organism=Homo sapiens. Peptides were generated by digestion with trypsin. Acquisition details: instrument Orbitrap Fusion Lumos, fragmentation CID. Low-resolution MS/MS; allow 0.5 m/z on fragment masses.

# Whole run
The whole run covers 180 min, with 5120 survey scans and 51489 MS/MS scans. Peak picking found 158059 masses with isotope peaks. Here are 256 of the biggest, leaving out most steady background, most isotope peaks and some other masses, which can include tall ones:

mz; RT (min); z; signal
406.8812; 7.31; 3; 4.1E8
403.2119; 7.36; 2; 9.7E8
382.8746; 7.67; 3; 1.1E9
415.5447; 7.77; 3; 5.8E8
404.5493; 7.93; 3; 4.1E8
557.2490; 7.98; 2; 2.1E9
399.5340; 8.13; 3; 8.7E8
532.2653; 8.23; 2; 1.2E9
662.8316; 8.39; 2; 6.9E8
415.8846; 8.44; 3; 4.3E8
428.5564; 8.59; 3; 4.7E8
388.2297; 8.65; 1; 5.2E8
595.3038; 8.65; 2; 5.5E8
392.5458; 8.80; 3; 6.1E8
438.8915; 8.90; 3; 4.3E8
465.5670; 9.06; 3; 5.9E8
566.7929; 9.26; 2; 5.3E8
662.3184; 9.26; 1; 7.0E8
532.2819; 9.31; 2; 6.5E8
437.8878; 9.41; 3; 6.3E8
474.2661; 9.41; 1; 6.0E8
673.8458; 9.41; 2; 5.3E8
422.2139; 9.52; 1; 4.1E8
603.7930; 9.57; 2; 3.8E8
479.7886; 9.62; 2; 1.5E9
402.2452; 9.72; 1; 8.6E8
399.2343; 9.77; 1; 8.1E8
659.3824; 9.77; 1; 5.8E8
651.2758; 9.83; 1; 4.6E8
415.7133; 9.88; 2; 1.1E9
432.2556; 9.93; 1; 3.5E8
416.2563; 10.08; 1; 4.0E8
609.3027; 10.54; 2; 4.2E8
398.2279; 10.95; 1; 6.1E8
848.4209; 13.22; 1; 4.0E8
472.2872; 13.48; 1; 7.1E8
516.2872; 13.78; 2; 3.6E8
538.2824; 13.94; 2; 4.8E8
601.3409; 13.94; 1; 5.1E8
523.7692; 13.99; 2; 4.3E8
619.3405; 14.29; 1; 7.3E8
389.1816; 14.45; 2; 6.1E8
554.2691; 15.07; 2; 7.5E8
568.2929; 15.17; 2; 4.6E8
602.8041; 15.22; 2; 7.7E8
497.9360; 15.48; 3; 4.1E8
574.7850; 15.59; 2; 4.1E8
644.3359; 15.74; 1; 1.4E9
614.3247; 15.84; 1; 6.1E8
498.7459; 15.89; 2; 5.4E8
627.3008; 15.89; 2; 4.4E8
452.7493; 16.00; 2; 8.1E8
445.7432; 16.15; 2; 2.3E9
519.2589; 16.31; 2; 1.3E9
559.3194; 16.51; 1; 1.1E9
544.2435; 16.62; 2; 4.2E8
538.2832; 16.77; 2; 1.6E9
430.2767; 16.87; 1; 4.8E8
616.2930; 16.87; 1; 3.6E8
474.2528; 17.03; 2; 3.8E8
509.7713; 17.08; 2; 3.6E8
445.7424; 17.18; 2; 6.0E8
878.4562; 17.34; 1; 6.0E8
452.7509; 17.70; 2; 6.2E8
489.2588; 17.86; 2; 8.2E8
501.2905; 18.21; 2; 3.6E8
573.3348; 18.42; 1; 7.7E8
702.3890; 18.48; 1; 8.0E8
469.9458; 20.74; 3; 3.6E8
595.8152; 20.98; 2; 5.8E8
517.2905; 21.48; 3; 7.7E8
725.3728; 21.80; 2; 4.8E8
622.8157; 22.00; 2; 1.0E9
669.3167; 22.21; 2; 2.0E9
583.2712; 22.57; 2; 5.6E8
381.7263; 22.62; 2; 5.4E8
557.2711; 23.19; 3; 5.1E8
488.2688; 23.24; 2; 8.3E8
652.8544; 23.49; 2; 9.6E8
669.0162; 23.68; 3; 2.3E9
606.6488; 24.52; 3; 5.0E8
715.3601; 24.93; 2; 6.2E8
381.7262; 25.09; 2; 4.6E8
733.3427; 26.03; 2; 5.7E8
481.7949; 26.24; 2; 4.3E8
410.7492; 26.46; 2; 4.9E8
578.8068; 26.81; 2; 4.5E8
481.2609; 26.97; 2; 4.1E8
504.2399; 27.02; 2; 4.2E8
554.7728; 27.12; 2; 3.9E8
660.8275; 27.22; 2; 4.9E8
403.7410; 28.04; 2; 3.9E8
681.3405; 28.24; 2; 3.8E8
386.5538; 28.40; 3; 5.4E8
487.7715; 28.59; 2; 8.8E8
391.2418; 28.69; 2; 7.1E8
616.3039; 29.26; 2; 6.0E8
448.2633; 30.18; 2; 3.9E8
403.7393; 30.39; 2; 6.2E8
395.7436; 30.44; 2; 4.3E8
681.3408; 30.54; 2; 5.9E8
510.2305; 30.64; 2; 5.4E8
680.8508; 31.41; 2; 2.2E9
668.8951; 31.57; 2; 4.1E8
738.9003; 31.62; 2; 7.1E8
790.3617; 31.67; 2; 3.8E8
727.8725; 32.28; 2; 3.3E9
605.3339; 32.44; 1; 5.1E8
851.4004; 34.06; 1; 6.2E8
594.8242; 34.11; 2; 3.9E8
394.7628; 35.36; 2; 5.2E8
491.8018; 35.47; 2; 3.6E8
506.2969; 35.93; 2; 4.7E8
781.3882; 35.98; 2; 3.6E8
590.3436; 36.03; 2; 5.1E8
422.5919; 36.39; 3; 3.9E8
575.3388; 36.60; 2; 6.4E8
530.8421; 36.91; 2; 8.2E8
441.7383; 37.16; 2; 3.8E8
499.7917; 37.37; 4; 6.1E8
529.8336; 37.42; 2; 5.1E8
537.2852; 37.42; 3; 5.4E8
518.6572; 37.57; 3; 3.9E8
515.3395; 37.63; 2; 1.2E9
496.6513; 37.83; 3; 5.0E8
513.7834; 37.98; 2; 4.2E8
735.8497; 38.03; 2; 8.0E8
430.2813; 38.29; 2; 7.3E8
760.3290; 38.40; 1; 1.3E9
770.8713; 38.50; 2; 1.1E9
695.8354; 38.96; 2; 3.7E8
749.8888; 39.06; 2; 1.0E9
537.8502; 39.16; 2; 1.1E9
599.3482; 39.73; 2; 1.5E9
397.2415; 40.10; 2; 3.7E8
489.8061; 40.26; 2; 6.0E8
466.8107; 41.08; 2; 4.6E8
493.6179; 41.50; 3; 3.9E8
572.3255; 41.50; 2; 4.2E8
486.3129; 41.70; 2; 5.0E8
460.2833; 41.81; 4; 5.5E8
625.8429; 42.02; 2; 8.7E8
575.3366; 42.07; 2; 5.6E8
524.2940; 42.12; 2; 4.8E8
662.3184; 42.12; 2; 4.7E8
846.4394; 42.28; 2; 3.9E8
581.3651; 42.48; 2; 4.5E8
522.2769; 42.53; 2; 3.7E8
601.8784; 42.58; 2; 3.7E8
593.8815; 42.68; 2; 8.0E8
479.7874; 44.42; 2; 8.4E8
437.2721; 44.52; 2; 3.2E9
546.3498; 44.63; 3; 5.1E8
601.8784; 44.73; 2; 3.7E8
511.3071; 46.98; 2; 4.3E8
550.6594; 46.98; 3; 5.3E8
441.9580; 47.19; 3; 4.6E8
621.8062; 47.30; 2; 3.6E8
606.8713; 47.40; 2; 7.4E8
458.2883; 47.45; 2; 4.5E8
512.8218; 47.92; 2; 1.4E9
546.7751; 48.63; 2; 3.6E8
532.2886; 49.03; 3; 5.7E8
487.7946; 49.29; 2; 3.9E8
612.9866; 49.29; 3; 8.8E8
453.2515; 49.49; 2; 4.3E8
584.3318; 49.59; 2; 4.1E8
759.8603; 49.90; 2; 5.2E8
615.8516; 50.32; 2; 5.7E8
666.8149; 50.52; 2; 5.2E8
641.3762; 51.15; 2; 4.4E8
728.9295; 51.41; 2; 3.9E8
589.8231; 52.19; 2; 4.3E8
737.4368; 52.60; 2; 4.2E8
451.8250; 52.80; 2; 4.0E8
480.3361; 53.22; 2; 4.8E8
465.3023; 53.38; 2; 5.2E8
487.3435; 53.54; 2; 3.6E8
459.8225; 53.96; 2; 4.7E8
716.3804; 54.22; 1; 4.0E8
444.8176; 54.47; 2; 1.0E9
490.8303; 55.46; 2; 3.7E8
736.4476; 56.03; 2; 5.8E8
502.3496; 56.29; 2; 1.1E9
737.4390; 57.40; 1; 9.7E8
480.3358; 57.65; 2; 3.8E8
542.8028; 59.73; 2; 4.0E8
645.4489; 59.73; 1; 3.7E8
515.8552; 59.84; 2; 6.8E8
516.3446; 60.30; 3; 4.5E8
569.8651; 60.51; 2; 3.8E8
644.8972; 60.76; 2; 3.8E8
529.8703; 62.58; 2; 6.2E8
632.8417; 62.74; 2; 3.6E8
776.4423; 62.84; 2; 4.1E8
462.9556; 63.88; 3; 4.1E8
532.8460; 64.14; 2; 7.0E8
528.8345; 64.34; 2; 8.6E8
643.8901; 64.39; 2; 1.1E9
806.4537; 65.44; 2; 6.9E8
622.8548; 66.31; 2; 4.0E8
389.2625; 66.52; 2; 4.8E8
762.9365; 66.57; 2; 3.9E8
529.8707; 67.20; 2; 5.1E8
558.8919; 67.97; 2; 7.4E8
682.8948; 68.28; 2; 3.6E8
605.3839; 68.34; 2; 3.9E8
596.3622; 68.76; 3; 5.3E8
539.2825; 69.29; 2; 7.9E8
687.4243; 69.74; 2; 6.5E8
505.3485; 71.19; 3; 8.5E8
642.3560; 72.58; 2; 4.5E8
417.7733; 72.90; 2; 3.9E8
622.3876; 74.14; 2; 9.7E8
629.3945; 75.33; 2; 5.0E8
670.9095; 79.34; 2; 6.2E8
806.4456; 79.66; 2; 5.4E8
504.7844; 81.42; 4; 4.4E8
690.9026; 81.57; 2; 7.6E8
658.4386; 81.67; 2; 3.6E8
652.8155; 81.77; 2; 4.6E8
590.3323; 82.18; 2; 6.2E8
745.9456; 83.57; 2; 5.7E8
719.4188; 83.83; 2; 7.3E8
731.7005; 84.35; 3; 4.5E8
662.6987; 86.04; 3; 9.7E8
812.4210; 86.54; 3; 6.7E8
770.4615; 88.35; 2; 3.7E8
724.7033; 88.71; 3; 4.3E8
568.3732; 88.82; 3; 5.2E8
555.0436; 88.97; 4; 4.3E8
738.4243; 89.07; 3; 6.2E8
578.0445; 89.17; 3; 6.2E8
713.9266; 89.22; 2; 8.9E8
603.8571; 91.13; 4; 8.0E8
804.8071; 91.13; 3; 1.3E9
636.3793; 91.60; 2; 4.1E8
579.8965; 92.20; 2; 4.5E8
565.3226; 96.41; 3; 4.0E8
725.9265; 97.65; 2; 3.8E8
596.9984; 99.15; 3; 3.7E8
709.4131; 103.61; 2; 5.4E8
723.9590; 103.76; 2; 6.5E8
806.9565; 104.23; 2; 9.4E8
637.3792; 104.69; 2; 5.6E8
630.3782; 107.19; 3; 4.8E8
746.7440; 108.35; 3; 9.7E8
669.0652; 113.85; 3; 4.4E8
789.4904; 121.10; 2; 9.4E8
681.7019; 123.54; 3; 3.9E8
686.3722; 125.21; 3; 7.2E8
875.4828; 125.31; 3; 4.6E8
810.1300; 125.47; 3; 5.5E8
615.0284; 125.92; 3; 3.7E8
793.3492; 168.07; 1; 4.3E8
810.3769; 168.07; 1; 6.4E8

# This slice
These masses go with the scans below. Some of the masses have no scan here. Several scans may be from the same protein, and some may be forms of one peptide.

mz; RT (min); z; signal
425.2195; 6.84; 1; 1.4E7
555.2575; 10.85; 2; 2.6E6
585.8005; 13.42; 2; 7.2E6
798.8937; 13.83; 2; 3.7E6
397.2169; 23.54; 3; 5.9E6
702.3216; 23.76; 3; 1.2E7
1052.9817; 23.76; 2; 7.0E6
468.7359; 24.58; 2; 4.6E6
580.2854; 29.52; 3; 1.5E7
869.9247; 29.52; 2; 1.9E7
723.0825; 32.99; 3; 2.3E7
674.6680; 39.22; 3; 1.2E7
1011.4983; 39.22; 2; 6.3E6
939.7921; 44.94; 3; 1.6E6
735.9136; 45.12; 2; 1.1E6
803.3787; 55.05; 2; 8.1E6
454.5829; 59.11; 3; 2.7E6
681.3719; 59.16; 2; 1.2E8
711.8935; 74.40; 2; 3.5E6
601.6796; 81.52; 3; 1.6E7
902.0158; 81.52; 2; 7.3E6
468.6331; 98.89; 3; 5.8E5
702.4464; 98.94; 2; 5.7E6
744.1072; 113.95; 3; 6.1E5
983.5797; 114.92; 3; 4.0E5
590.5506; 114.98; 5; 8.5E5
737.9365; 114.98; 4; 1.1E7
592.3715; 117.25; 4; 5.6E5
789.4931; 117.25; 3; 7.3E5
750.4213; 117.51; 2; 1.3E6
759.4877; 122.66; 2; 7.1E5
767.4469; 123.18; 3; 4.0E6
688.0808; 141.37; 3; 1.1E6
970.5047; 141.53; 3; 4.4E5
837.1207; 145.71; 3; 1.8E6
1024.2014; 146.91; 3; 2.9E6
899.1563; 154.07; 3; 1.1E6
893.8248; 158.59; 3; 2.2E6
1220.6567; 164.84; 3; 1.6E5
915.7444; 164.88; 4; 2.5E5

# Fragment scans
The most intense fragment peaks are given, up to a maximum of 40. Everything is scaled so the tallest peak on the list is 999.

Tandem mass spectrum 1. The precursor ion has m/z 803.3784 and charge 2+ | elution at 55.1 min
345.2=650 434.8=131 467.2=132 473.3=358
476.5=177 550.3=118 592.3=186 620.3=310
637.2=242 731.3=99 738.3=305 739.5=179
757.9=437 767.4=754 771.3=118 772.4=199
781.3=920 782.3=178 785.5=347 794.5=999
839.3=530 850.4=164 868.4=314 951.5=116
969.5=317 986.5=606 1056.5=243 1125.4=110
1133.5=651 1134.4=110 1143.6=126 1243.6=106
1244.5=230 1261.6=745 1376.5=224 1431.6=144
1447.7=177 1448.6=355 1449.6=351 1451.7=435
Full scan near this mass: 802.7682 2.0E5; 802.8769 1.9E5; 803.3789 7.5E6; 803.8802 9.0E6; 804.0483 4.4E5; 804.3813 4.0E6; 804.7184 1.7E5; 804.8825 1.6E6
What each peak is:
550.3: y5
637.2: y6
738.3: y7
839.3: y8
986.5: y9
1133.5: y10
1261.6: y11
345.2: b1
473.3: b2
620.3: b3
767.4: b4
868.4: b5
969.5: b6
1056.5: b7
1143.6: b8
1431.6: b11
1243.6: y11-H2O
1244.5: y11-NH3
850.4: b5-H2O
951.5: b6-H2O
592.3: a3
794.5: p-H2O^2
739.5: y7 iso1
1134.4: y10 iso1
First choice: [TMT6plex]-DQFFTTSSC[Carbamidomethyl]AGR
Confidence: 99%
Other candidates: nothing close
From: tRNA wybutosine-synthesizing protein 3 homolog (TYW3, Q6IPR3)

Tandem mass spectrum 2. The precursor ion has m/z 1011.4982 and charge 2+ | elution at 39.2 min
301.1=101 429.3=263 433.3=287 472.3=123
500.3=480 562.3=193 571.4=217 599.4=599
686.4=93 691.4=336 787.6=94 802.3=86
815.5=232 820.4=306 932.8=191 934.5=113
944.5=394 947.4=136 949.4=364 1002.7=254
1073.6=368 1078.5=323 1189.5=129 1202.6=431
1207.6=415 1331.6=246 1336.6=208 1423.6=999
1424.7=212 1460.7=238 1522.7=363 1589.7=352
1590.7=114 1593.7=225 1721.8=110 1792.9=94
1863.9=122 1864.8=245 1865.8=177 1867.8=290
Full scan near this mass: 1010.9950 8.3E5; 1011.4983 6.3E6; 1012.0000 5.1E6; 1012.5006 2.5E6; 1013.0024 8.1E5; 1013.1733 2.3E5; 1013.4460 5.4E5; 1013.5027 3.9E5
What each peak is:
433.3: y2
562.3: y3
691.4: y4
820.4: y5
949.4: y6
1078.5: y7
1207.6: y8
1336.6: y9
1423.6: y10
1522.7: y11
1593.7: y12
1721.8: y13
301.1: b1
429.3: b2
500.3: b3
599.4: b4
686.4: b5
815.5: b6
944.5: b7
1073.6: b8
1202.6: b9
1331.6: b10
1460.7: b11
1589.7: b12
1189.5: y8-H2O
472.3: a3
571.4: a4
1002.7: p-H2O^2
1424.7: y10 iso1
1590.7: b12 iso1
First choice: [TMT6plex]-AQAVSEEEEEEEGK[TMT6plex]
Confidence: 99%
Other candidates: nothing close
From: ATP-dependent RNA helicase DDX24 (DDX24, Q9GZR7)

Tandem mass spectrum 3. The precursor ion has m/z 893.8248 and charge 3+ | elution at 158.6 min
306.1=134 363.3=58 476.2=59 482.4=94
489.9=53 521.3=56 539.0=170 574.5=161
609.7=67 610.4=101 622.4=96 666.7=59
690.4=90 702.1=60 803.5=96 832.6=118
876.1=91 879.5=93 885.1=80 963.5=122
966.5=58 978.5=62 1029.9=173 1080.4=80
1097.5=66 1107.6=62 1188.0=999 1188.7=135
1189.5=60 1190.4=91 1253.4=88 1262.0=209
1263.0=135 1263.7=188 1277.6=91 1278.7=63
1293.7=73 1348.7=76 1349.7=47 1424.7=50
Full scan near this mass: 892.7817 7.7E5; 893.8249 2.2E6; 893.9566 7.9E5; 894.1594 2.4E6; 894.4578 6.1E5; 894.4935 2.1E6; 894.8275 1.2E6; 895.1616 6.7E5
What each peak is:
306.1: y2
978.5: y6
489.9: y6^2
1107.6: y7
1277.6: y9
1348.7: y10
1029.9: y17^2
1080.4: y18^2
1190.4: y20^2
521.3: b3
622.4: b4
832.6: b6
963.5: b7
539.0: b8^2
574.5: b9^2
702.1: b12^2
1188.0: b19^2
1253.4: b20^2
1188.7: y8-H2O
1189.5: y8-H2O iso1
1278.7: y9 iso1
1349.7: y10 iso1
First choice: [TMT6plex]-AGYTPIMLAALAAVEAEK[TMT6plex]DMR
Confidence: 99%
Other candidates: nothing close
From: KN motif and ankyrin repeat domain-containing protein 1 (KANK1, Q14678)

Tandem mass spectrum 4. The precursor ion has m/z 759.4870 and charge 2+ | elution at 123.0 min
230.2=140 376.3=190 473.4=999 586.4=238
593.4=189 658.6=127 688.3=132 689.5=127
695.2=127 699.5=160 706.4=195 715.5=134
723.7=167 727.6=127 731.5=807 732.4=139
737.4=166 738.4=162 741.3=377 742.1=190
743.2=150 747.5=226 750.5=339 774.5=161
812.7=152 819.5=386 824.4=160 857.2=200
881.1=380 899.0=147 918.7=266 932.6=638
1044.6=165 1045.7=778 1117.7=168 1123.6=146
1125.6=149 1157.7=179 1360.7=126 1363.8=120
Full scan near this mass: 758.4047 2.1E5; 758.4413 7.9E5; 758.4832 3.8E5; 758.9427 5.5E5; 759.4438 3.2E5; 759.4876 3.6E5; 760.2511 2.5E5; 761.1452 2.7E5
What each peak is:
376.3: y1
473.4: y2
586.4: y3
699.5: y4
812.7: y5
593.4: b3
706.4: b4
819.5: b5
932.6: b6
1045.7: b7
688.3: b4-H2O
750.5: p-H2O^2
First choice: [TMT6plex]-YAELLLIPK[TMT6plex]
Confidence: 99%
Other candidates: nothing close
From: Probable E3 ubiquitin-protein ligase HERC1 (HERC1, Q15751)

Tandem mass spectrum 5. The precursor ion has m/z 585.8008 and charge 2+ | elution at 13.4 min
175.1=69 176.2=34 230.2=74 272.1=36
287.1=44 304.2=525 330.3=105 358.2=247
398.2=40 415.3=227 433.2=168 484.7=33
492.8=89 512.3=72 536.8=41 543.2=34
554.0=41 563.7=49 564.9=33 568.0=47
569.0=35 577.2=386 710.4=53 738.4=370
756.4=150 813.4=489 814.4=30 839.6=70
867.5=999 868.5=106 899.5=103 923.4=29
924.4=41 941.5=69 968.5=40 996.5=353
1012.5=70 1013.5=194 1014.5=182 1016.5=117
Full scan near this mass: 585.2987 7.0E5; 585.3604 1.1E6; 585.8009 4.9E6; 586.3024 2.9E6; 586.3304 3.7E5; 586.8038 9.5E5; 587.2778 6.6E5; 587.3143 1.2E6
What each peak is:
175.1: y1
304.2: y2
433.2: y3
756.4: y6
813.4: y7
358.2: b1
415.3: b2
512.3: b3
738.4: b5
867.5: b6
996.5: b7
287.1: y2-NH3
330.3: a1
710.4: a5
839.6: a6
968.5: a7
577.2: p-H2O^2
814.4: y7 iso1
868.5: b6 iso1
First choice: [TMT6plex]-QGPPEEER
Confidence: 99%
Other candidates: nothing close
From: 1-phosphatidylinositol 4,5-bisphosphate phosphodiesterase eta-2 (PLCH2, O75038)

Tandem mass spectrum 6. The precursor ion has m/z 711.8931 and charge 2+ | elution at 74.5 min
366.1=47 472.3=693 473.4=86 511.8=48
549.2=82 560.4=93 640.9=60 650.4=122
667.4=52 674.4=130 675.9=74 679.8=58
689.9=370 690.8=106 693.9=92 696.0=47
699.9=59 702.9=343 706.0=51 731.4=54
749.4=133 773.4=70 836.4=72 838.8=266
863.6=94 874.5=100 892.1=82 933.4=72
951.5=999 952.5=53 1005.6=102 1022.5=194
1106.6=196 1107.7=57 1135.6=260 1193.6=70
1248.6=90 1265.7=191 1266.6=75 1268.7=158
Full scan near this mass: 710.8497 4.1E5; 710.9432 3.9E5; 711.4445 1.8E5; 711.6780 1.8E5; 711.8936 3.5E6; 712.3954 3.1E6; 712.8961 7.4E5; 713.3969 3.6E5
What each peak is:
472.3: y4
674.4: y6
773.4: y7
874.5: y8
1005.6: y9
1106.6: y10
549.2: b3
650.4: b4
749.4: b5
836.4: b6
951.5: b7
1022.5: b8
1135.6: b9
1248.6: b10
731.4: b5-H2O
933.4: b7-H2O
702.9: p-H2O^2
473.4: y4 iso1
952.5: b7 iso1
First choice: [TMT6plex]-STMTVSDAILR
Confidence: 99%
Other candidates: nothing close
From: Sorting nexin-11 (SNX11, Q9Y5W9)

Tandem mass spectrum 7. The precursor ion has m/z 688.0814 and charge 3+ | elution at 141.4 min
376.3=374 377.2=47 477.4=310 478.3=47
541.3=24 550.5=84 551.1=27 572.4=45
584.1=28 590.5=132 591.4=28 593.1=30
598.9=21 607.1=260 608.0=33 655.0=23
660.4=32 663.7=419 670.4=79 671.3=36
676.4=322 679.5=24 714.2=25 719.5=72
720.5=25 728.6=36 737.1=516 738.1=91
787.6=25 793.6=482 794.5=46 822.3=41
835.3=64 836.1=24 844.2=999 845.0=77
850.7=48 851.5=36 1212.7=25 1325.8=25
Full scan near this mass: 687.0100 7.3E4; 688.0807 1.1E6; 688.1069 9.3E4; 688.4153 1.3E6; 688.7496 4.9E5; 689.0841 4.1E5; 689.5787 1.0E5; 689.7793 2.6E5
What each peak is:
376.3: y1
477.4: y2
590.5: y3
850.7: y5
550.5: b8^2
1212.7: b9
607.1: b9^2
1325.8: b10
663.7: b10^2
737.1: b11^2
793.6: b12^2
844.2: b13^2
572.4: y3-H2O
719.5: y4-H2O
787.6: y12-H2O^2
541.3: b8-H2O^2
377.2: y1 iso1
478.3: y2 iso1
591.4: y3 iso1
First choice: [TMT6plex]-QIQSLENGILFLTK[TMT6plex]
Confidence: 90%
Other candidates: nothing close
From: PAN2-PAN3 deadenylation complex catalytic subunit PAN2 (PAN2, Q504Q3)

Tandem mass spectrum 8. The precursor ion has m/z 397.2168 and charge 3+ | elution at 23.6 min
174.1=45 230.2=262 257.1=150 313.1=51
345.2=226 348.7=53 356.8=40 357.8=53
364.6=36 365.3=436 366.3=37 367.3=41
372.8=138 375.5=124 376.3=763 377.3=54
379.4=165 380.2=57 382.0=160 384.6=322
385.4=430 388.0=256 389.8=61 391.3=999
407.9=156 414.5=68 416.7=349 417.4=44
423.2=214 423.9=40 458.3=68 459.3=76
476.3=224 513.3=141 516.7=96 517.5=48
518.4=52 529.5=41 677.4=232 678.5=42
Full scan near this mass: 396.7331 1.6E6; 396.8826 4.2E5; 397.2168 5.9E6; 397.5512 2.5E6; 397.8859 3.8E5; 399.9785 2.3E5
What each peak is:
416.7: y8^2
459.3: b2
345.2: y3-H2O
407.9: y8-H2O^2
391.3: p-H2O^3
First choice: [TMT6plex]-QTGVDPTSR
Confidence: 80%
Other candidates: nothing close
From: Zinc finger protein 608 (ZNF608, Q9ULD9), if the peptide is right

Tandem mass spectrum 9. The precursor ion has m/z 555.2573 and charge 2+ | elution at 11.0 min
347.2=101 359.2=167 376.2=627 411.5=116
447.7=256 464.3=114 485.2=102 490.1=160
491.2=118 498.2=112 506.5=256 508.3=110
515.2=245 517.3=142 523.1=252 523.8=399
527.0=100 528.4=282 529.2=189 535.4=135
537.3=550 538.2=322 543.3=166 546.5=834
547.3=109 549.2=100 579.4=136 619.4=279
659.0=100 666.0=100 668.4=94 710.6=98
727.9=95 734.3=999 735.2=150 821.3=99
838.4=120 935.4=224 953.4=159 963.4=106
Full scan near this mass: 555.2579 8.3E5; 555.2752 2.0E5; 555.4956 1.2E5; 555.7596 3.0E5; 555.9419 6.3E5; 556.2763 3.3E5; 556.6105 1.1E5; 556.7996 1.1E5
What each peak is:
376.2: y3
491.2: y4
359.2: b1
490.1: b2
619.4: b3
734.3: b4
821.3: b5
935.4: b6
546.5: p-H2O^2
735.2: b4 iso1
First choice: [TMT6plex]-EMEDSNR
Confidence: 98%
Other candidates: nothing close
From: Sodium channel and clathrin linker 1 (SCLT1, Q96NL6)

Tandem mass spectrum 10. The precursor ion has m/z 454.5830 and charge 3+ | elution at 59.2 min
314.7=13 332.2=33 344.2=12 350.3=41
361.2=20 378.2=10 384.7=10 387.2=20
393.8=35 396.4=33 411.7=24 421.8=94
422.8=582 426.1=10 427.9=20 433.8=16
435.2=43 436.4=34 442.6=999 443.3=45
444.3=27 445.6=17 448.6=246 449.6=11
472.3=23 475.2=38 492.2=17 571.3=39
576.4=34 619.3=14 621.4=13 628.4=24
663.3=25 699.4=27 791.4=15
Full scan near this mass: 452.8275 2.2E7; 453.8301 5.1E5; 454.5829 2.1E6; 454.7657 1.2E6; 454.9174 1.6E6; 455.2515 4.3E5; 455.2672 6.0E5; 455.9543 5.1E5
What each peak is:
361.2: y2
475.2: y3
576.4: y4
663.3: y5
332.2: y5^2
791.4: y7
396.4: y7^2
472.3: b2
571.3: b3
628.4: b4
699.4: b5
350.3: b5^2
393.8: b6^2
387.2: y7-H2O^2
435.2: b7-H2O^2
448.6: p-H2O^3
First choice: [TMT6plex]-EIVGASTNWR
Confidence: 99%
Other candidates: nothing close
From: Acyl-coenzyme A thioesterase 9, mitochondrial (ACOT9, Q9Y305)

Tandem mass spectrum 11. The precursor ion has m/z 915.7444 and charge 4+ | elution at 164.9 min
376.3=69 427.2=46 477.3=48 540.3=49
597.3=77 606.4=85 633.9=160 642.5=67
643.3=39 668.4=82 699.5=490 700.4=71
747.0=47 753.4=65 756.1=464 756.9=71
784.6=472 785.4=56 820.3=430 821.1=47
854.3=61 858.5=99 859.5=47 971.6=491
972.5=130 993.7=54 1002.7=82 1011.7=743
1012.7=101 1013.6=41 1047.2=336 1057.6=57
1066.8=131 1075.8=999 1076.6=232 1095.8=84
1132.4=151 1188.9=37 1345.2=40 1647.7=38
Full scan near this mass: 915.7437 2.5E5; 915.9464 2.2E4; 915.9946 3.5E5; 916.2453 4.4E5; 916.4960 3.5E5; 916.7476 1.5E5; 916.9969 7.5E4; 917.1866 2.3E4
What each peak is:
376.3: y1
477.3: y2
606.4: y3
753.4: y4
1011.7: y16^2
1047.2: y17^2
1075.8: y18^2
1132.4: y19^2
1188.9: y20^2
1345.2: y23^2
858.5: b6
971.6: b7
699.5: b11^2
756.1: b12^2
784.6: b13^2
1002.7: y16-H2O^2
1066.8: y18-H2O^2
972.5: b7 iso1
First choice: [TMT6plex]-VTDLAELPSEILGAPEAADTDLEILTFETK[TMT6plex]
Confidence: 90%
Other candidates: nothing close
From: Isoform 5 of Probable E3 ubiquitin-protein ligase HECTD4 (HECTD4, Q9Y4D8-5)

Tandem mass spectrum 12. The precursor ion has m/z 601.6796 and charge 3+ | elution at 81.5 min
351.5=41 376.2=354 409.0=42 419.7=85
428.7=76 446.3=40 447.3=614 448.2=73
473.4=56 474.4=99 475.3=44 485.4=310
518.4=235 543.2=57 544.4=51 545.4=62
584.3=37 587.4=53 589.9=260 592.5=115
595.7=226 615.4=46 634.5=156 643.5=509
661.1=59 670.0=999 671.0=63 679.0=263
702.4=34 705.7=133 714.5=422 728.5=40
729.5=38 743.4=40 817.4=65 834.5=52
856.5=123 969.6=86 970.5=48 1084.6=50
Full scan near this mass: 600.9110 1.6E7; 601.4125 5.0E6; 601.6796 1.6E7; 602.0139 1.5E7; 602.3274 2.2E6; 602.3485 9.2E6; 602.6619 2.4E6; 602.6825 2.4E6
What each peak is:
376.2: y1
447.3: y2
518.4: y3
834.5: y6
474.4: y7^2
545.4: b3
743.4: b5
856.5: b6
428.7: b6^2
969.6: b7
485.4: b7^2
1084.6: b8
643.5: b10^2
679.0: b11^2
714.5: b12^2
587.4: y4-H2O
702.4: y5-NH3
817.4: y6-NH3
419.7: b6-H2O^2
634.5: b10-H2O^2
670.0: b11-H2O^2
595.7: p-H2O^3
448.2: y2 iso1
970.5: b7 iso1
First choice: [TMT6plex]-DLSPTLIDNSAAK[TMT6plex]
Confidence: 99%
Other candidates: nothing close
From: CTTNBP2 N-terminal-like protein (CTTNBP2NL, Q9P2B4)

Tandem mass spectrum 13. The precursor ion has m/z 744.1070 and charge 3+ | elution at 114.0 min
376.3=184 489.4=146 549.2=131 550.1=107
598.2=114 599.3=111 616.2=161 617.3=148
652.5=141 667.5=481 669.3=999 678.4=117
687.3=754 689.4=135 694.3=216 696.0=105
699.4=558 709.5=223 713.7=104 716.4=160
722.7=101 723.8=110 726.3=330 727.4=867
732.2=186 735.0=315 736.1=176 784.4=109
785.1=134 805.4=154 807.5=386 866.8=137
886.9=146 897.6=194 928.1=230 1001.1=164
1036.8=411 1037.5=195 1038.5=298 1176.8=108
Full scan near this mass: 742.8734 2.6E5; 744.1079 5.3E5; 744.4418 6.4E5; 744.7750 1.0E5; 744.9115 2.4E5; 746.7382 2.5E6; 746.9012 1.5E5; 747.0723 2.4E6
What each peak is:
376.3: y1
489.4: y2
667.5: y7^2
723.8: y8^2
805.4: y9^2
886.9: y10^2
784.4: b4
897.6: b5
807.5: b9^2
928.1: b11^2
First choice: [TMT6plex]-DIYYLPFK[TMT6plex]DQLK[TMT6plex]
Confidence: 99%
Other candidates: nothing close
From: von Willebrand factor A domain-containing protein 8 (VWA8, A3KMH1)

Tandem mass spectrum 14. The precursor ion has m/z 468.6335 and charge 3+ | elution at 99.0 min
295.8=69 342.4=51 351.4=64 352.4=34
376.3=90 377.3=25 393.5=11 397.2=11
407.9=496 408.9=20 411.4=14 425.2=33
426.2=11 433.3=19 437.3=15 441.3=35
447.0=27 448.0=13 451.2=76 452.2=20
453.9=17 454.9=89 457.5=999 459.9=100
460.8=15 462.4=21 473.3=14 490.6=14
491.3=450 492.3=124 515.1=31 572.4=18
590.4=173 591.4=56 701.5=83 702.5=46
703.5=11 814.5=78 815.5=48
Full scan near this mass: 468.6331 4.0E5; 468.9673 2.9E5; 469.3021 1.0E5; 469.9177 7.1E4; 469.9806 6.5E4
What each peak is:
376.3: y1
491.3: y2
590.4: y3
295.8: y3^2
701.5: b5
351.4: b5^2
814.5: b6
407.9: b6^2
457.5: b7^2
515.1: b8^2
377.3: y1 iso1
492.3: y2 iso1
591.4: y3 iso1
702.5: b5 iso1
815.5: b6 iso1
First choice: [TMT6plex]-SIVTALVDK[TMT6plex]
Confidence: 99%
Other candidates: nothing close
From: Acyl-coenzyme A thioesterase 9, mitochondrial (ACOT9, Q9Y305)

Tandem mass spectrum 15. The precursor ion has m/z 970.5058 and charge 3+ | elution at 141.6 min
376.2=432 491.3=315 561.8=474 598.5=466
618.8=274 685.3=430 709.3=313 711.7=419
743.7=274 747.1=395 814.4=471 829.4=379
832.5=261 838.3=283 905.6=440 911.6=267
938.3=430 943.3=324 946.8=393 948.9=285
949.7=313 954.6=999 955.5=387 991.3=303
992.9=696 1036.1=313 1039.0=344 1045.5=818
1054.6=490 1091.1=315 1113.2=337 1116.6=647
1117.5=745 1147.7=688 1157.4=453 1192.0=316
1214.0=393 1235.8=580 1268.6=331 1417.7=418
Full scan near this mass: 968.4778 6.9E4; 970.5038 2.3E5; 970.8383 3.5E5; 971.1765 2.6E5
What each peak is:
376.2: y1
491.3: y2
814.4: y5
1045.5: y7
1116.6: y8
1417.7: y11
838.3: y13^2
1036.1: y17^2
1113.2: y19^2
598.5: b4
954.6: b8
1235.8: b11
618.8: b11^2
711.7: b12^2
747.1: b13^2
1117.5: b20^2
955.5: b8 iso1
First choice: [TMT6plex]-AALLSPGDPAIWAGLMAAC[Carbamidomethyl]HADDK[TMT6plex]
Confidence: 99%
Other candidates: nothing close
From: Superkiller complex protein 3 (SKIC3, Q6PGP7)

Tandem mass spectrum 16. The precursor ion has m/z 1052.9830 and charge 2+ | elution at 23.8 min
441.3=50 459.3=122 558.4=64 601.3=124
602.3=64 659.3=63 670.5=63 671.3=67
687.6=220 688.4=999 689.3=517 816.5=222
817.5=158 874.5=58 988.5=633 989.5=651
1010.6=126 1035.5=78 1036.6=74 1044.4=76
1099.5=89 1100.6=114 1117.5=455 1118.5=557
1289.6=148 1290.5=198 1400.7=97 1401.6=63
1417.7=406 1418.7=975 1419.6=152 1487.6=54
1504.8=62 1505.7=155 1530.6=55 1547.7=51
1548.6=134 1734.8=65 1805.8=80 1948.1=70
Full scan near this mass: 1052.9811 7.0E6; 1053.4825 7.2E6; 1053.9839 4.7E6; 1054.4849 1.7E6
What each peak is:
601.3: y6
688.4: y7
1117.5: y11
1289.6: y13
1418.7: y14
1547.7: y15
459.3: b3
558.4: b4
687.6: b5
816.5: b6
1417.7: b12
1504.8: b13
671.3: y7-NH3
1530.6: y15-NH3
441.3: b3-H2O
1400.7: b12-NH3
1487.6: b13-NH3
659.3: a5
988.5: y10 or b8
1099.5: y11-H2O or b9-H2O
1100.6: y11-NH3 or b9-NH3
602.3: y6 iso1
689.3: y7 iso1
1419.6: y14 iso1
First choice: [TMT6plex]-AASVEEGDEGQDSPGGQSR
Confidence: 90%
Other candidates: nothing close
From: 1-phosphatidylinositol 4,5-bisphosphate phosphodiesterase eta-2 (PLCH2, O75038)

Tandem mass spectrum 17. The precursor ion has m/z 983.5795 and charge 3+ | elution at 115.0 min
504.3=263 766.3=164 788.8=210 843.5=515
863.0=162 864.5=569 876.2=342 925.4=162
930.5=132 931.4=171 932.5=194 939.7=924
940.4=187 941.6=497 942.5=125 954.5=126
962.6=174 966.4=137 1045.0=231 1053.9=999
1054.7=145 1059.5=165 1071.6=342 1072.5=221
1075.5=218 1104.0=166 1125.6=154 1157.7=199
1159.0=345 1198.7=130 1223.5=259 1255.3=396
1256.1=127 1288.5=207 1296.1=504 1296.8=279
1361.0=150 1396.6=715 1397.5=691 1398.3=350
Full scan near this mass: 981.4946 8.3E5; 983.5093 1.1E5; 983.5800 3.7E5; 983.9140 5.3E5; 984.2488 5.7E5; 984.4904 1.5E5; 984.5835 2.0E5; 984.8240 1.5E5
What each peak is:
504.3: y2
843.5: y5
1198.7: y8
939.7: y14^2
1296.1: y18^2
864.5: y18^3
1071.6: b5
876.2: b11^2
932.5: b12^2
1053.9: b14^2
1159.0: b16^2
1223.5: b17^2
954.5: y6-H2O
930.5: y14-H2O^2
1072.5: b5 iso1
First choice: [TMT6plex]-EPEK[TMT6plex]EIRPALELLEPIEQK[TMT6plex]
Confidence: 90%
Other candidates: nothing close
From: Rab GDP dissociation inhibitor beta (GDI2, P50395)

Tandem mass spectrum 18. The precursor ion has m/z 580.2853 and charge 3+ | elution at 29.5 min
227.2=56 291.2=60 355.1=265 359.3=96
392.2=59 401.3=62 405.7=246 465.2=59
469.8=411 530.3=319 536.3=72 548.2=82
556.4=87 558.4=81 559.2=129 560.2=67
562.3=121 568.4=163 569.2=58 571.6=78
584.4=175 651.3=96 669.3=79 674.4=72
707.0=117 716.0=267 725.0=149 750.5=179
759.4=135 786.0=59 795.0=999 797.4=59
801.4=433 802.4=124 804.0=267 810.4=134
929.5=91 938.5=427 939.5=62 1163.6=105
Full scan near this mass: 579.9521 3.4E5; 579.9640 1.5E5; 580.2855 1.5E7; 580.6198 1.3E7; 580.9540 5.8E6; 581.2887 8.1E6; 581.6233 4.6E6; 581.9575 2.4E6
What each peak is:
291.2: y3
392.2: y4
801.4: y8
929.5: y9
359.3: b1
584.4: b3
810.4: b5
405.7: b5^2
938.5: b6
469.8: b6^2
1163.6: b8
674.4: b10^2
725.0: b11^2
804.0: b13^2
716.0: b11-H2O^2
759.4: b12-H2O^2
795.0: b13-H2O^2
556.4: a3
802.4: y8 iso1
939.5: b6 iso1
First choice: [TMT6plex]-EPQPEQPQPSTSAN
Confidence: 99%
Other candidates: nothing close
From: ATP-dependent RNA helicase DDX24 (DDX24, Q9GZR7)

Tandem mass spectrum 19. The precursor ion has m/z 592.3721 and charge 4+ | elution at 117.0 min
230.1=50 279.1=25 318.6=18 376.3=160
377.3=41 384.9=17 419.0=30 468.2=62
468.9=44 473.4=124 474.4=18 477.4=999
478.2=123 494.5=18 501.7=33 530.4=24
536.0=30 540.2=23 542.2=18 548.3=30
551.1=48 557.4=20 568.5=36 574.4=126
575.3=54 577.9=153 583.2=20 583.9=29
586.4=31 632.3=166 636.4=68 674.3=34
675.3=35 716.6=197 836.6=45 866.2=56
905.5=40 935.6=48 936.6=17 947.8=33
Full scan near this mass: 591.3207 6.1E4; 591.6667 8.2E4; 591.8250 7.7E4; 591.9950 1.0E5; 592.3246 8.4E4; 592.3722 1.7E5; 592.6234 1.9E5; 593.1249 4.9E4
What each peak is:
376.3: y1
473.4: y2
636.4: y3
716.6: y8^2
836.6: b6
935.6: b7
468.2: b7^2
866.2: b12^2
377.3: y1 iso1
474.4: y2 iso1
936.6: b7 iso1
First choice: [TMT6plex]-ILPPGEVPLK[TMT6plex]DIYPK[TMT6plex]
Confidence: 90%
Other candidates: nothing close
From: von Willebrand factor A domain-containing protein 8 (VWA8, A3KMH1)

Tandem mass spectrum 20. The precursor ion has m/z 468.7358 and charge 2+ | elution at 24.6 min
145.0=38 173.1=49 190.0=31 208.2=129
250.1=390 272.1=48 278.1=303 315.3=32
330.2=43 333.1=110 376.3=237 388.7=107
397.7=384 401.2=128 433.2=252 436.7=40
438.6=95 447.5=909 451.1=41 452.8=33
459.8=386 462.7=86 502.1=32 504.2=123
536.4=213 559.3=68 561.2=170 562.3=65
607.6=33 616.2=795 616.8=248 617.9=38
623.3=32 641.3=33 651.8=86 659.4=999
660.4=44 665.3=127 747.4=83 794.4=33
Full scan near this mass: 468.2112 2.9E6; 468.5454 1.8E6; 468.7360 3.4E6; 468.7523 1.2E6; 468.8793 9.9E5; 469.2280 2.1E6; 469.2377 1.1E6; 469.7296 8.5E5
What each peak is: no ion series assigned
First choice: none found

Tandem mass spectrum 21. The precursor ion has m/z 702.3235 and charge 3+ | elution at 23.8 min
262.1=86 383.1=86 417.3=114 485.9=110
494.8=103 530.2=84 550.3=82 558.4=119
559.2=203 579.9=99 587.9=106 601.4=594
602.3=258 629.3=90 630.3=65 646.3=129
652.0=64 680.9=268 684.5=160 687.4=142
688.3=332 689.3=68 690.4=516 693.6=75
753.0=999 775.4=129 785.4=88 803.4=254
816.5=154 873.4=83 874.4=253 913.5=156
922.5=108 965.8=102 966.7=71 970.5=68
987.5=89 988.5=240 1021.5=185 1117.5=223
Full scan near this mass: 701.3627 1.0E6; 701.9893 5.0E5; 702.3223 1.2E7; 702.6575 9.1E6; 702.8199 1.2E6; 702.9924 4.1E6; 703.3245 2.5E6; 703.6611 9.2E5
The same neutral mass as scan 16, in a different charge state and at about the same time. Recurring here: scan 16's b4, b5, b6, y6 and y7.
What each peak is:
262.1: y2
601.4: y6
688.3: y7
803.4: y8
494.8: y10^2
558.4: b4
687.4: b5
816.5: b6
873.4: b7
587.9: b10^2
652.0: b11^2
753.0: b13^2
922.5: b17^2
965.8: b18^2
785.4: y8-H2O
550.3: b9-H2O^2 or y11-H2O^2
559.2: y11^2 or b9^2
913.5: b17-H2O^2 or y9-H2O
988.5: y10 or b8
1117.5: y11 or b9
602.3: y6 iso1
689.3: y7 iso1
First choice: [TMT6plex]-AASVEEGDEGQDSPGGQSR
Confidence: 99%
Other candidates: nothing close
From: 1-phosphatidylinositol 4,5-bisphosphate phosphodiesterase eta-2 (PLCH2, O75038)

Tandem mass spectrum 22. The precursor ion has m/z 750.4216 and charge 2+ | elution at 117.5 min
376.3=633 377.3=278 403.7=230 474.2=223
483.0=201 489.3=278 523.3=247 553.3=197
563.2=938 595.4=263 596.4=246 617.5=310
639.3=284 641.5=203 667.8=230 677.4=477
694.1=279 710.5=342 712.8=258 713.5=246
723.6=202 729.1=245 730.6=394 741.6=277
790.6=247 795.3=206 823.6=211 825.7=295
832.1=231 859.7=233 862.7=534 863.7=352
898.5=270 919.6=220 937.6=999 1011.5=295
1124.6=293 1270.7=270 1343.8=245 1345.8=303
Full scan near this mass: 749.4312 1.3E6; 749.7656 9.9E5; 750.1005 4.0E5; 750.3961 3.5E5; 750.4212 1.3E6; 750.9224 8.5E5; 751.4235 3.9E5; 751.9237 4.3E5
What each peak is:
376.3: y1
489.3: y2
677.4: y4
790.6: y5
937.6: y6
563.2: b3
710.5: b4
1011.5: b7
1124.6: b8
741.6: p-H2O^2
First choice: [TMT6plex]-SMDFIGMIK[TMT6plex]
Confidence: 99%
Other candidates: nothing close
From: VPS35 endosomal protein-sorting factor-like (VPS35L, Q7Z3J2)

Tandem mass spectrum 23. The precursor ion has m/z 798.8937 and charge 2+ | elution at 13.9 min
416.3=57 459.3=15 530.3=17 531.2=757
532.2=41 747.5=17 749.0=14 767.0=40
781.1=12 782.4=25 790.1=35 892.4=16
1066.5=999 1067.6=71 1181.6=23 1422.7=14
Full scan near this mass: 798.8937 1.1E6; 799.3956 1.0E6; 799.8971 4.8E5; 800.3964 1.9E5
What each peak is:
1066.5: y9
1181.6: y10
416.3: b2
531.2: b3
1422.7: b11
790.1: p-H2O^2
532.2: b3 iso1
1067.6: y9 iso1
First choice: [TMT6plex]-ADDPPPQSQQER
Confidence: 90%
Other candidates: nothing close
From: Probable E3 ubiquitin-protein ligase HERC1 (HERC1, Q15751)

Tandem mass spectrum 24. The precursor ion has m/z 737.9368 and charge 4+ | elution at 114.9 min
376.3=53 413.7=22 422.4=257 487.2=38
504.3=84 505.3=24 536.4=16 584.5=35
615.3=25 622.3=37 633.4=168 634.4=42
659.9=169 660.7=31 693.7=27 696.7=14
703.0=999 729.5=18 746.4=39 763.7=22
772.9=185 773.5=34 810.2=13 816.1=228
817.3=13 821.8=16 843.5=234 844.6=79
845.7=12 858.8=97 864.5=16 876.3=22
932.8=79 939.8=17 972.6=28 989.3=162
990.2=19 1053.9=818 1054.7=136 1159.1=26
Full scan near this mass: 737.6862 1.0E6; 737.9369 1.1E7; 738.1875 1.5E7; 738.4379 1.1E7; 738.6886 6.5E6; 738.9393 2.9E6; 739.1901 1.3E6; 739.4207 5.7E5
Same neutral mass as scan 17, in a different charge state and at about the same time. Shared peaks include that scan's b11^2, b12^2, b14^2, y2 and y5.
What each peak is:
376.3: y1
504.3: y2
633.4: y3
746.4: y4
843.5: y5
422.4: y5^2
972.6: y6
876.3: b11^2
932.8: b12^2
989.3: b13^2
659.9: b13^3
1053.9: b14^2
703.0: b14^3
772.9: b16^3
816.1: b17^3
615.3: y3-H2O
505.3: y2 iso1
634.4: y3 iso1
844.6: y5 iso1
First choice: [TMT6plex]-EPEK[TMT6plex]EIRPALELLEPIEQK[TMT6plex]
Confidence: 99%
Other candidates: nothing close
From: Rab GDP dissociation inhibitor beta (GDI2, P50395)

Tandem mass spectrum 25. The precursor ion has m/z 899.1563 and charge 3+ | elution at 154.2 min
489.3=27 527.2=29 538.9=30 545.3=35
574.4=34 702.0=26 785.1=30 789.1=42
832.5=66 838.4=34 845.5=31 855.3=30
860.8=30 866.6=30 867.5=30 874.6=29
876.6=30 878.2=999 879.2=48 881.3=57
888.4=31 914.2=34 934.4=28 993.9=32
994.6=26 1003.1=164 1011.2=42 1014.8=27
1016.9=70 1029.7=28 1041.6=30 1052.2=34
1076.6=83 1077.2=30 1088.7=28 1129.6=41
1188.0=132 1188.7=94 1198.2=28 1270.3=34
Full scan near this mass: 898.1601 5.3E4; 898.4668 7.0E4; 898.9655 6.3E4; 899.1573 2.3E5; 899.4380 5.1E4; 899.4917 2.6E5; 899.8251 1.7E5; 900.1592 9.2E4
Relative to scan 3, the neutral mass is about 15.99 Da heavier. Recurring here: scan 3's b6, b12^2 and b19^2. Moved by the same mass, divided by the ion's charge: scan 3's y6 to 994.6, y20^2 to 1198.2.
What each peak is:
994.6: y6
1198.2: y20^2
832.5: b6
1076.6: b8
702.0: b12^2
1188.0: b19^2
1129.6: b9-H2O
878.2: b16-H2O^2
First choice: [TMT6plex]-AGYTPIMLAALAAVEAEK[TMT6plex]DM[Oxidation]R
Confidence: 90%
Other candidates: nothing close
From: KN motif and ankyrin repeat domain-containing protein 1 (KANK1, Q14678)

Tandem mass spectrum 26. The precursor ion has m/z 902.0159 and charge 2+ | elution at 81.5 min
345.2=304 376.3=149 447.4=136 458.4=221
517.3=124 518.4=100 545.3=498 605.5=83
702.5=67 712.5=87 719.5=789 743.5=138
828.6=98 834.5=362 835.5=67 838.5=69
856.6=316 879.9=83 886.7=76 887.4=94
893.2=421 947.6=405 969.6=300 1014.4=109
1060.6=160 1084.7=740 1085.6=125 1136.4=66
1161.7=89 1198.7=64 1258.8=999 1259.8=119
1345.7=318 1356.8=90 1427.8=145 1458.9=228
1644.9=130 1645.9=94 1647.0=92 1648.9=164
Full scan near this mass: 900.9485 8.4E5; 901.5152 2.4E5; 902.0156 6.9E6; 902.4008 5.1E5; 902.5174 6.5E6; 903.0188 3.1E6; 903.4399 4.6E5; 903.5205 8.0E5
The same neutral mass as scan 12, in a different charge state and at about the same time. Recurring here: scan 12's b5, b6, b7, b8, y1, y2, y3 and y6.
What each peak is:
376.3: y1
447.4: y2
518.4: y3
605.5: y4
719.5: y5
834.5: y6
947.6: y7
1060.6: y8
1161.7: y9
1258.8: y10
1345.7: y11
1458.9: y12
345.2: b1
458.4: b2
545.3: b3
743.5: b5
856.6: b6
969.6: b7
1084.7: b8
1198.7: b9
1356.8: b11
1427.8: b12
702.5: y5-NH3
838.5: b6-H2O
517.3: a3
828.6: a6
893.2: p-H2O^2
835.5: y6 iso1
1085.6: b8 iso1
1259.8: y10 iso1
First choice: [TMT6plex]-DLSPTLIDNSAAK[TMT6plex]
Confidence: 99%
Other candidates: nothing close
From: CTTNBP2 N-terminal-like protein (CTTNBP2NL, Q9P2B4)

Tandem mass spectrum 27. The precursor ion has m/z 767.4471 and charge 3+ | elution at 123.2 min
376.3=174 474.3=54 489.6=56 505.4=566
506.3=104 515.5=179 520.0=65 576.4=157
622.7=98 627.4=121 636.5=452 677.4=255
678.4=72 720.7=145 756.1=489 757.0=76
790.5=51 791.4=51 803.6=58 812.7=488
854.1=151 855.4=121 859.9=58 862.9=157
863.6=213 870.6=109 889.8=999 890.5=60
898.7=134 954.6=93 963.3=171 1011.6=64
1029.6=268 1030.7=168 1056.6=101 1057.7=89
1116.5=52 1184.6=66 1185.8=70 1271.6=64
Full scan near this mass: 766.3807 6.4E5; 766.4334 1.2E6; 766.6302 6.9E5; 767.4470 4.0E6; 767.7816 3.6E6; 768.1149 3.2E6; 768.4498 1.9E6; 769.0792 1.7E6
What each peak is:
376.3: y1
505.4: y2
576.4: y3
677.4: y4
790.5: y5
1029.6: y8
515.5: y8^2
1116.5: y9
622.7: y10^2
474.3: b2
870.6: b6
1056.6: b8
1184.6: b9
1271.6: b10
636.5: b10^2
720.7: b12^2
756.1: b13^2
812.7: b14^2
862.9: b15^2
898.7: b16^2
963.3: b17^2
1011.6: y8-H2O
627.4: b10-H2O^2
803.6: b14-H2O^2
854.1: b15-H2O^2
889.8: b16-H2O^2
506.3: y2 iso1
678.4: y4 iso1
1030.7: y8 iso1
First choice: [TMT6plex]-LMPVSLSVQSPAALTAEK[TMT6plex]
Confidence: 99%
Other candidates: nothing close
From: Protein HIRA (HIRA, P54198)

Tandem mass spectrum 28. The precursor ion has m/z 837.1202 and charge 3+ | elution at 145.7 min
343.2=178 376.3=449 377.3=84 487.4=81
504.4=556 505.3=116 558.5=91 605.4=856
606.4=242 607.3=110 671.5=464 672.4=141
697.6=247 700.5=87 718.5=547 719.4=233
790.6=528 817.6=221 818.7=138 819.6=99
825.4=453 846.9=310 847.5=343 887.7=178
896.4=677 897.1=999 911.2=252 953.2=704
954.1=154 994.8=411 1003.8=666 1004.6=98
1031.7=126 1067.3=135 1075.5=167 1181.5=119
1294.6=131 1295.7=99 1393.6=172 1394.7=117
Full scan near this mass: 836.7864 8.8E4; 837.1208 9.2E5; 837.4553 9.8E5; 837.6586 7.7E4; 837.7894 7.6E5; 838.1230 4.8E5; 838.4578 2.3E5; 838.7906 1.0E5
What each peak is: no ion series assigned
First choice: not identified

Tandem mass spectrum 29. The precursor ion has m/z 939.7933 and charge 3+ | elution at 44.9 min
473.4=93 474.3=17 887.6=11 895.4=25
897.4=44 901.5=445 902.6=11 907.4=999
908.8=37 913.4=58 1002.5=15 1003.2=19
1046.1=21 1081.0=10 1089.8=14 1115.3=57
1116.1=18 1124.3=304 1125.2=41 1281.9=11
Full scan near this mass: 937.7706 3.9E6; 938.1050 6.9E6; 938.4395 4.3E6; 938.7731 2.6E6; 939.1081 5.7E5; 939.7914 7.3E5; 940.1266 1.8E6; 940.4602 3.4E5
What each peak is:
473.4: y2
1046.1: b15^2
1124.3: b17-H3PO4^2
907.4: p-H3PO4^3
474.3: y2 iso1
First choice: [TMT6plex]-AQAVSEEEEEEEGK[TMT6plex]SSS[Phospho]PK[TMT6plex]
Confidence: 35%
Other candidates: [TMT6plex]-AQAVS[Phospho]EEEEEEEGK[TMT6plex]SSSPK[TMT6plex], probability 10%; [TMT6plex]-AQAVSEEEEEEEGK[TMT6plex]SS[Phospho]SPK[TMT6plex], probability 5%
From: ATP-dependent RNA helicase DDX24 (DDX24, Q9GZR7), if the peptide is right

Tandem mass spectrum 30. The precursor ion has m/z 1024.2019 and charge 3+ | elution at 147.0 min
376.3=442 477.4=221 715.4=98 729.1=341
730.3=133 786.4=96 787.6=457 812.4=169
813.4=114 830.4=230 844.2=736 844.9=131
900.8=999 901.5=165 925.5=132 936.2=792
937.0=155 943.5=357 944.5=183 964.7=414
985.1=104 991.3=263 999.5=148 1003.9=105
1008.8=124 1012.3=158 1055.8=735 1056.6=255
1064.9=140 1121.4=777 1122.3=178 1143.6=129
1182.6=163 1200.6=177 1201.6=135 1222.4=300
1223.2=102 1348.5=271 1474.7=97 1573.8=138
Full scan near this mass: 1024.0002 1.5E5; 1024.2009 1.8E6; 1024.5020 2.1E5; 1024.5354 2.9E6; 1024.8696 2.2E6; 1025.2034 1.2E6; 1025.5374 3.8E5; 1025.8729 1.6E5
What each peak is:
376.3: y1
477.4: y2
715.4: y4
830.4: y5
943.5: y6
1056.6: y7
1143.6: y8
1200.6: y9
786.4: b5
1474.7: b13
1573.8: b14
787.6: b14^2
844.2: b15^2
900.8: b16^2
936.2: b17^2
964.7: b18^2
1064.9: b20^2
1121.4: b21^2
1222.4: b23^2
1348.5: b25^2
812.4: y5-H2O
925.5: y6-H2O
1182.6: y9-H2O
729.1: b13-H2O^2
1055.8: b20-H2O^2
999.5: b19-H2O^2 or b19-NH3^2
944.5: y6 iso1
1201.6: y9 iso1
First choice: [TMT6plex]-AQDIEAGDGTTSVVIIAGSLLDSC[Trioxidation]TK[TMT6plex]
Confidence: 40%
Other candidates: nothing close
From: T-complex protein 1 subunit delta (CCT4, P50991), if the peptide is right

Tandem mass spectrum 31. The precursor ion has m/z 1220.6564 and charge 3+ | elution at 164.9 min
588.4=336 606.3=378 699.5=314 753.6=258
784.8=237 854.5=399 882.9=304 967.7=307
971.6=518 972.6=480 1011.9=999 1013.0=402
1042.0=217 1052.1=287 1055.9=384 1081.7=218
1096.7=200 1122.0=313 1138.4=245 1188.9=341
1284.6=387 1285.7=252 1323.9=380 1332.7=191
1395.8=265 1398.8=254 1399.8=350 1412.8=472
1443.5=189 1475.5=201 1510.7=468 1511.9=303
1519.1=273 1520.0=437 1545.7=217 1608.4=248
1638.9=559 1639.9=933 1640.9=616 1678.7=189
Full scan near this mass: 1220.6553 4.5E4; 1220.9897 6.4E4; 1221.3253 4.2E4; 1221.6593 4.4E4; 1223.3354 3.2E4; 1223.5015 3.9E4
The same neutral mass as scan 11, in a different charge state and at about the same time. The peaks in common include that scan's b7, y3, y4, y16^2 and y20^2.
What each peak is:
606.3: y3
753.6: y4
854.5: y5
967.7: y6
1011.9: y16^2
1188.9: y20^2
971.6: b7
1284.6: b10
1510.7: b12
1638.9: b14
1519.1: b27-H2O^2
1285.7: b10 iso1
First choice: [TMT6plex]-VTDLAELPSEILGAPEAADTDLEILTFETK[TMT6plex]
Confidence: 90%
Other candidates: nothing close
From: Isoform 5 of Probable E3 ubiquitin-protein ligase HECTD4 (HECTD4, Q9Y4D8-5)

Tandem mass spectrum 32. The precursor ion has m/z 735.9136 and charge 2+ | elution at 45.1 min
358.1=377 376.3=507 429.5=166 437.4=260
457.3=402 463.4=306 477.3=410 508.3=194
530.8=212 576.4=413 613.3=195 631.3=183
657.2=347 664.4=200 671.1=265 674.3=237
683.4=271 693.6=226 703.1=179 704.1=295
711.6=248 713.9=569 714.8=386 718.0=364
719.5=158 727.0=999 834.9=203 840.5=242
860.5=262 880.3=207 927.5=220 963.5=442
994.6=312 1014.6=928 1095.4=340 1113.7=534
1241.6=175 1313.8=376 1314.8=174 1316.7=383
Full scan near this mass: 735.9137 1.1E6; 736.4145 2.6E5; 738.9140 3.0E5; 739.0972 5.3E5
What each peak is:
376.3: y1
477.3: y2
693.6: y4
840.5: y5
927.5: y6
1014.6: y7
1113.7: y8
358.1: b1
457.3: b2
631.3: b4
994.6: b7
1095.4: b8
613.3: b4-H2O
429.5: a2
727.0: p-H2O^2
First choice: [TMT6plex]-QVSSFSETK[TMT6plex]
Confidence: 99%
Other candidates: nothing close
From: 1-phosphatidylinositol 4,5-bisphosphate phosphodiesterase eta-2 (PLCH2, O75038)

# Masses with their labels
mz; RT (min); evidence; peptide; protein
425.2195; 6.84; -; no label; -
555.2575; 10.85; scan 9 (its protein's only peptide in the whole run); [TMT6plex]-EMEDSNR; SCLT1 (rests on one peptide)
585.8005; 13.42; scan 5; [TMT6plex]-QGPPEEER; PLCH2
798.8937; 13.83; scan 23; [TMT6plex]-ADDPPPQSQQER; HERC1
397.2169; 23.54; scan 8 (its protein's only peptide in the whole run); [TMT6plex]-QTGVDPTSR (uncertain); ZNF608, if the peptide is right (rests on one peptide)
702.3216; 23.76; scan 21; [TMT6plex]-AASVEEGDEGQDSPGGQSR; PLCH2
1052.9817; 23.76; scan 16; [TMT6plex]-AASVEEGDEGQDSPGGQSR; PLCH2
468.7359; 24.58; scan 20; no label; -
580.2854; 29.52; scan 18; [TMT6plex]-EPQPEQPQPSTSAN; DDX24
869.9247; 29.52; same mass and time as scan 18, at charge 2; [TMT6plex]-EPQPEQPQPSTSAN; DDX24
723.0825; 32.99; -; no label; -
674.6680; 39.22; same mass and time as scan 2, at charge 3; [TMT6plex]-AQAVSEEEEEEEGK[TMT6plex]; DDX24
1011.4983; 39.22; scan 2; [TMT6plex]-AQAVSEEEEEEEGK[TMT6plex]; DDX24
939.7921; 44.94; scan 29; [TMT6plex]-AQAVSEEEEEEEGK[TMT6plex]SSS[Phospho]PK[TMT6plex] (only a guess); DDX24, if the peptide is right
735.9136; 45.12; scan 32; [TMT6plex]-QVSSFSETK[TMT6plex]; PLCH2
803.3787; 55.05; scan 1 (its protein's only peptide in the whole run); [TMT6plex]-DQFFTTSSC[Carbamidomethyl]AGR; TYW3 (rests on one peptide)
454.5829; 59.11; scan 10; [TMT6plex]-EIVGASTNWR; ACOT9
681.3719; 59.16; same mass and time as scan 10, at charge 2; [TMT6plex]-EIVGASTNWR; ACOT9
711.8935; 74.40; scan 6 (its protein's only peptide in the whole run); [TMT6plex]-STMTVSDAILR; SNX11 (rests on one peptide)
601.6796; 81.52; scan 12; [TMT6plex]-DLSPTLIDNSAAK[TMT6plex]; CTTNBP2NL
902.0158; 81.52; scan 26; [TMT6plex]-DLSPTLIDNSAAK[TMT6plex]; CTTNBP2NL
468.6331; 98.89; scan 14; [TMT6plex]-SIVTALVDK[TMT6plex]; ACOT9
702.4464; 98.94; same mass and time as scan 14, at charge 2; [TMT6plex]-SIVTALVDK[TMT6plex]; ACOT9
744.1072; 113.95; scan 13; [TMT6plex]-DIYYLPFK[TMT6plex]DQLK[TMT6plex]; VWA8
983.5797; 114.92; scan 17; [TMT6plex]-EPEK[TMT6plex]EIRPALELLEPIEQK[TMT6plex]; GDI2
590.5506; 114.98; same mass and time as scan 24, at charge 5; [TMT6plex]-EPEK[TMT6plex]EIRPALELLEPIEQK[TMT6plex]; GDI2
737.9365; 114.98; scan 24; [TMT6plex]-EPEK[TMT6plex]EIRPALELLEPIEQK[TMT6plex]; GDI2
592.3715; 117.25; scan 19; [TMT6plex]-ILPPGEVPLK[TMT6plex]DIYPK[TMT6plex]; VWA8
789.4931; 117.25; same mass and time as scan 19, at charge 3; [TMT6plex]-ILPPGEVPLK[TMT6plex]DIYPK[TMT6plex]; VWA8
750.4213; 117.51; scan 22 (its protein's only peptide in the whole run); [TMT6plex]-SMDFIGMIK[TMT6plex]; VPS35L (rests on one peptide)
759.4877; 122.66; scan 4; [TMT6plex]-YAELLLIPK[TMT6plex]; HERC1
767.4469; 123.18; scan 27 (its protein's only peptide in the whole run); [TMT6plex]-LMPVSLSVQSPAALTAEK[TMT6plex]; HIRA (rests on one peptide)
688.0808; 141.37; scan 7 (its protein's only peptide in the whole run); [TMT6plex]-QIQSLENGILFLTK[TMT6plex]; PAN2 (rests on one peptide)
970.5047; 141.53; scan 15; [TMT6plex]-AALLSPGDPAIWAGLMAAC[Carbamidomethyl]HADDK[TMT6plex]; SKIC3
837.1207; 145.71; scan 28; no label; -
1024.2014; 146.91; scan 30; [TMT6plex]-AQDIEAGDGTTSVVIIAGSLLDSC[Trioxidation]TK[TMT6plex] (only a guess); CCT4, if the peptide is right
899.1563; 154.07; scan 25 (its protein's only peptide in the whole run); [TMT6plex]-AGYTPIMLAALAAVEAEK[TMT6plex]DM[Oxidation]R; KANK1 (rests on one peptide)
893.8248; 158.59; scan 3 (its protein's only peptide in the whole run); [TMT6plex]-AGYTPIMLAALAAVEAEK[TMT6plex]DMR; KANK1 (rests on one peptide)
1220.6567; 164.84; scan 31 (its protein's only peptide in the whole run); [TMT6plex]-VTDLAELPSEILGAPEAADTDLEILTFETK[TMT6plex]; HECTD4 (rests on one peptide)
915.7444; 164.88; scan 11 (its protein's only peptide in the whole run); [TMT6plex]-VTDLAELPSEILGAPEAADTDLEILTFETK[TMT6plex]; HECTD4 (rests on one peptide)

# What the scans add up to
- Scans 2 and 18: 2 peptides of ATP-dependent RNA helicase DDX24 (DDX24, Q9GZR7). These scans cover residues 78-91 and 846-859 of its 859 residues. Scan 29 may belong here too.
- Scans 4 and 23: 2 peptides of Probable E3 ubiquitin-protein ligase HERC1 (HERC1, Q15751). These scans cover residues 1414-1425 and 2528-2536 of its 4861 residues.
- Scans 5, 16, 21 and 32: 3 peptides of 1-phosphatidylinositol 4,5-bisphosphate phosphodiesterase eta-2 (PLCH2, O75038). These scans cover residues 593-611, 650-658 and 1369-1376 of its 1416 residues.
- Scans 10 and 14: 2 peptides of Acyl-coenzyme A thioesterase 9, mitochondrial (ACOT9, Q9Y305). These scans cover residues 46-55 and 143-151 of its 439 residues.
- Scans 13 and 19: 2 peptides of von Willebrand factor A domain-containing protein 8 (VWA8, A3KMH1). These scans cover residues 265-276 and 1428-1442 of its 1905 residues.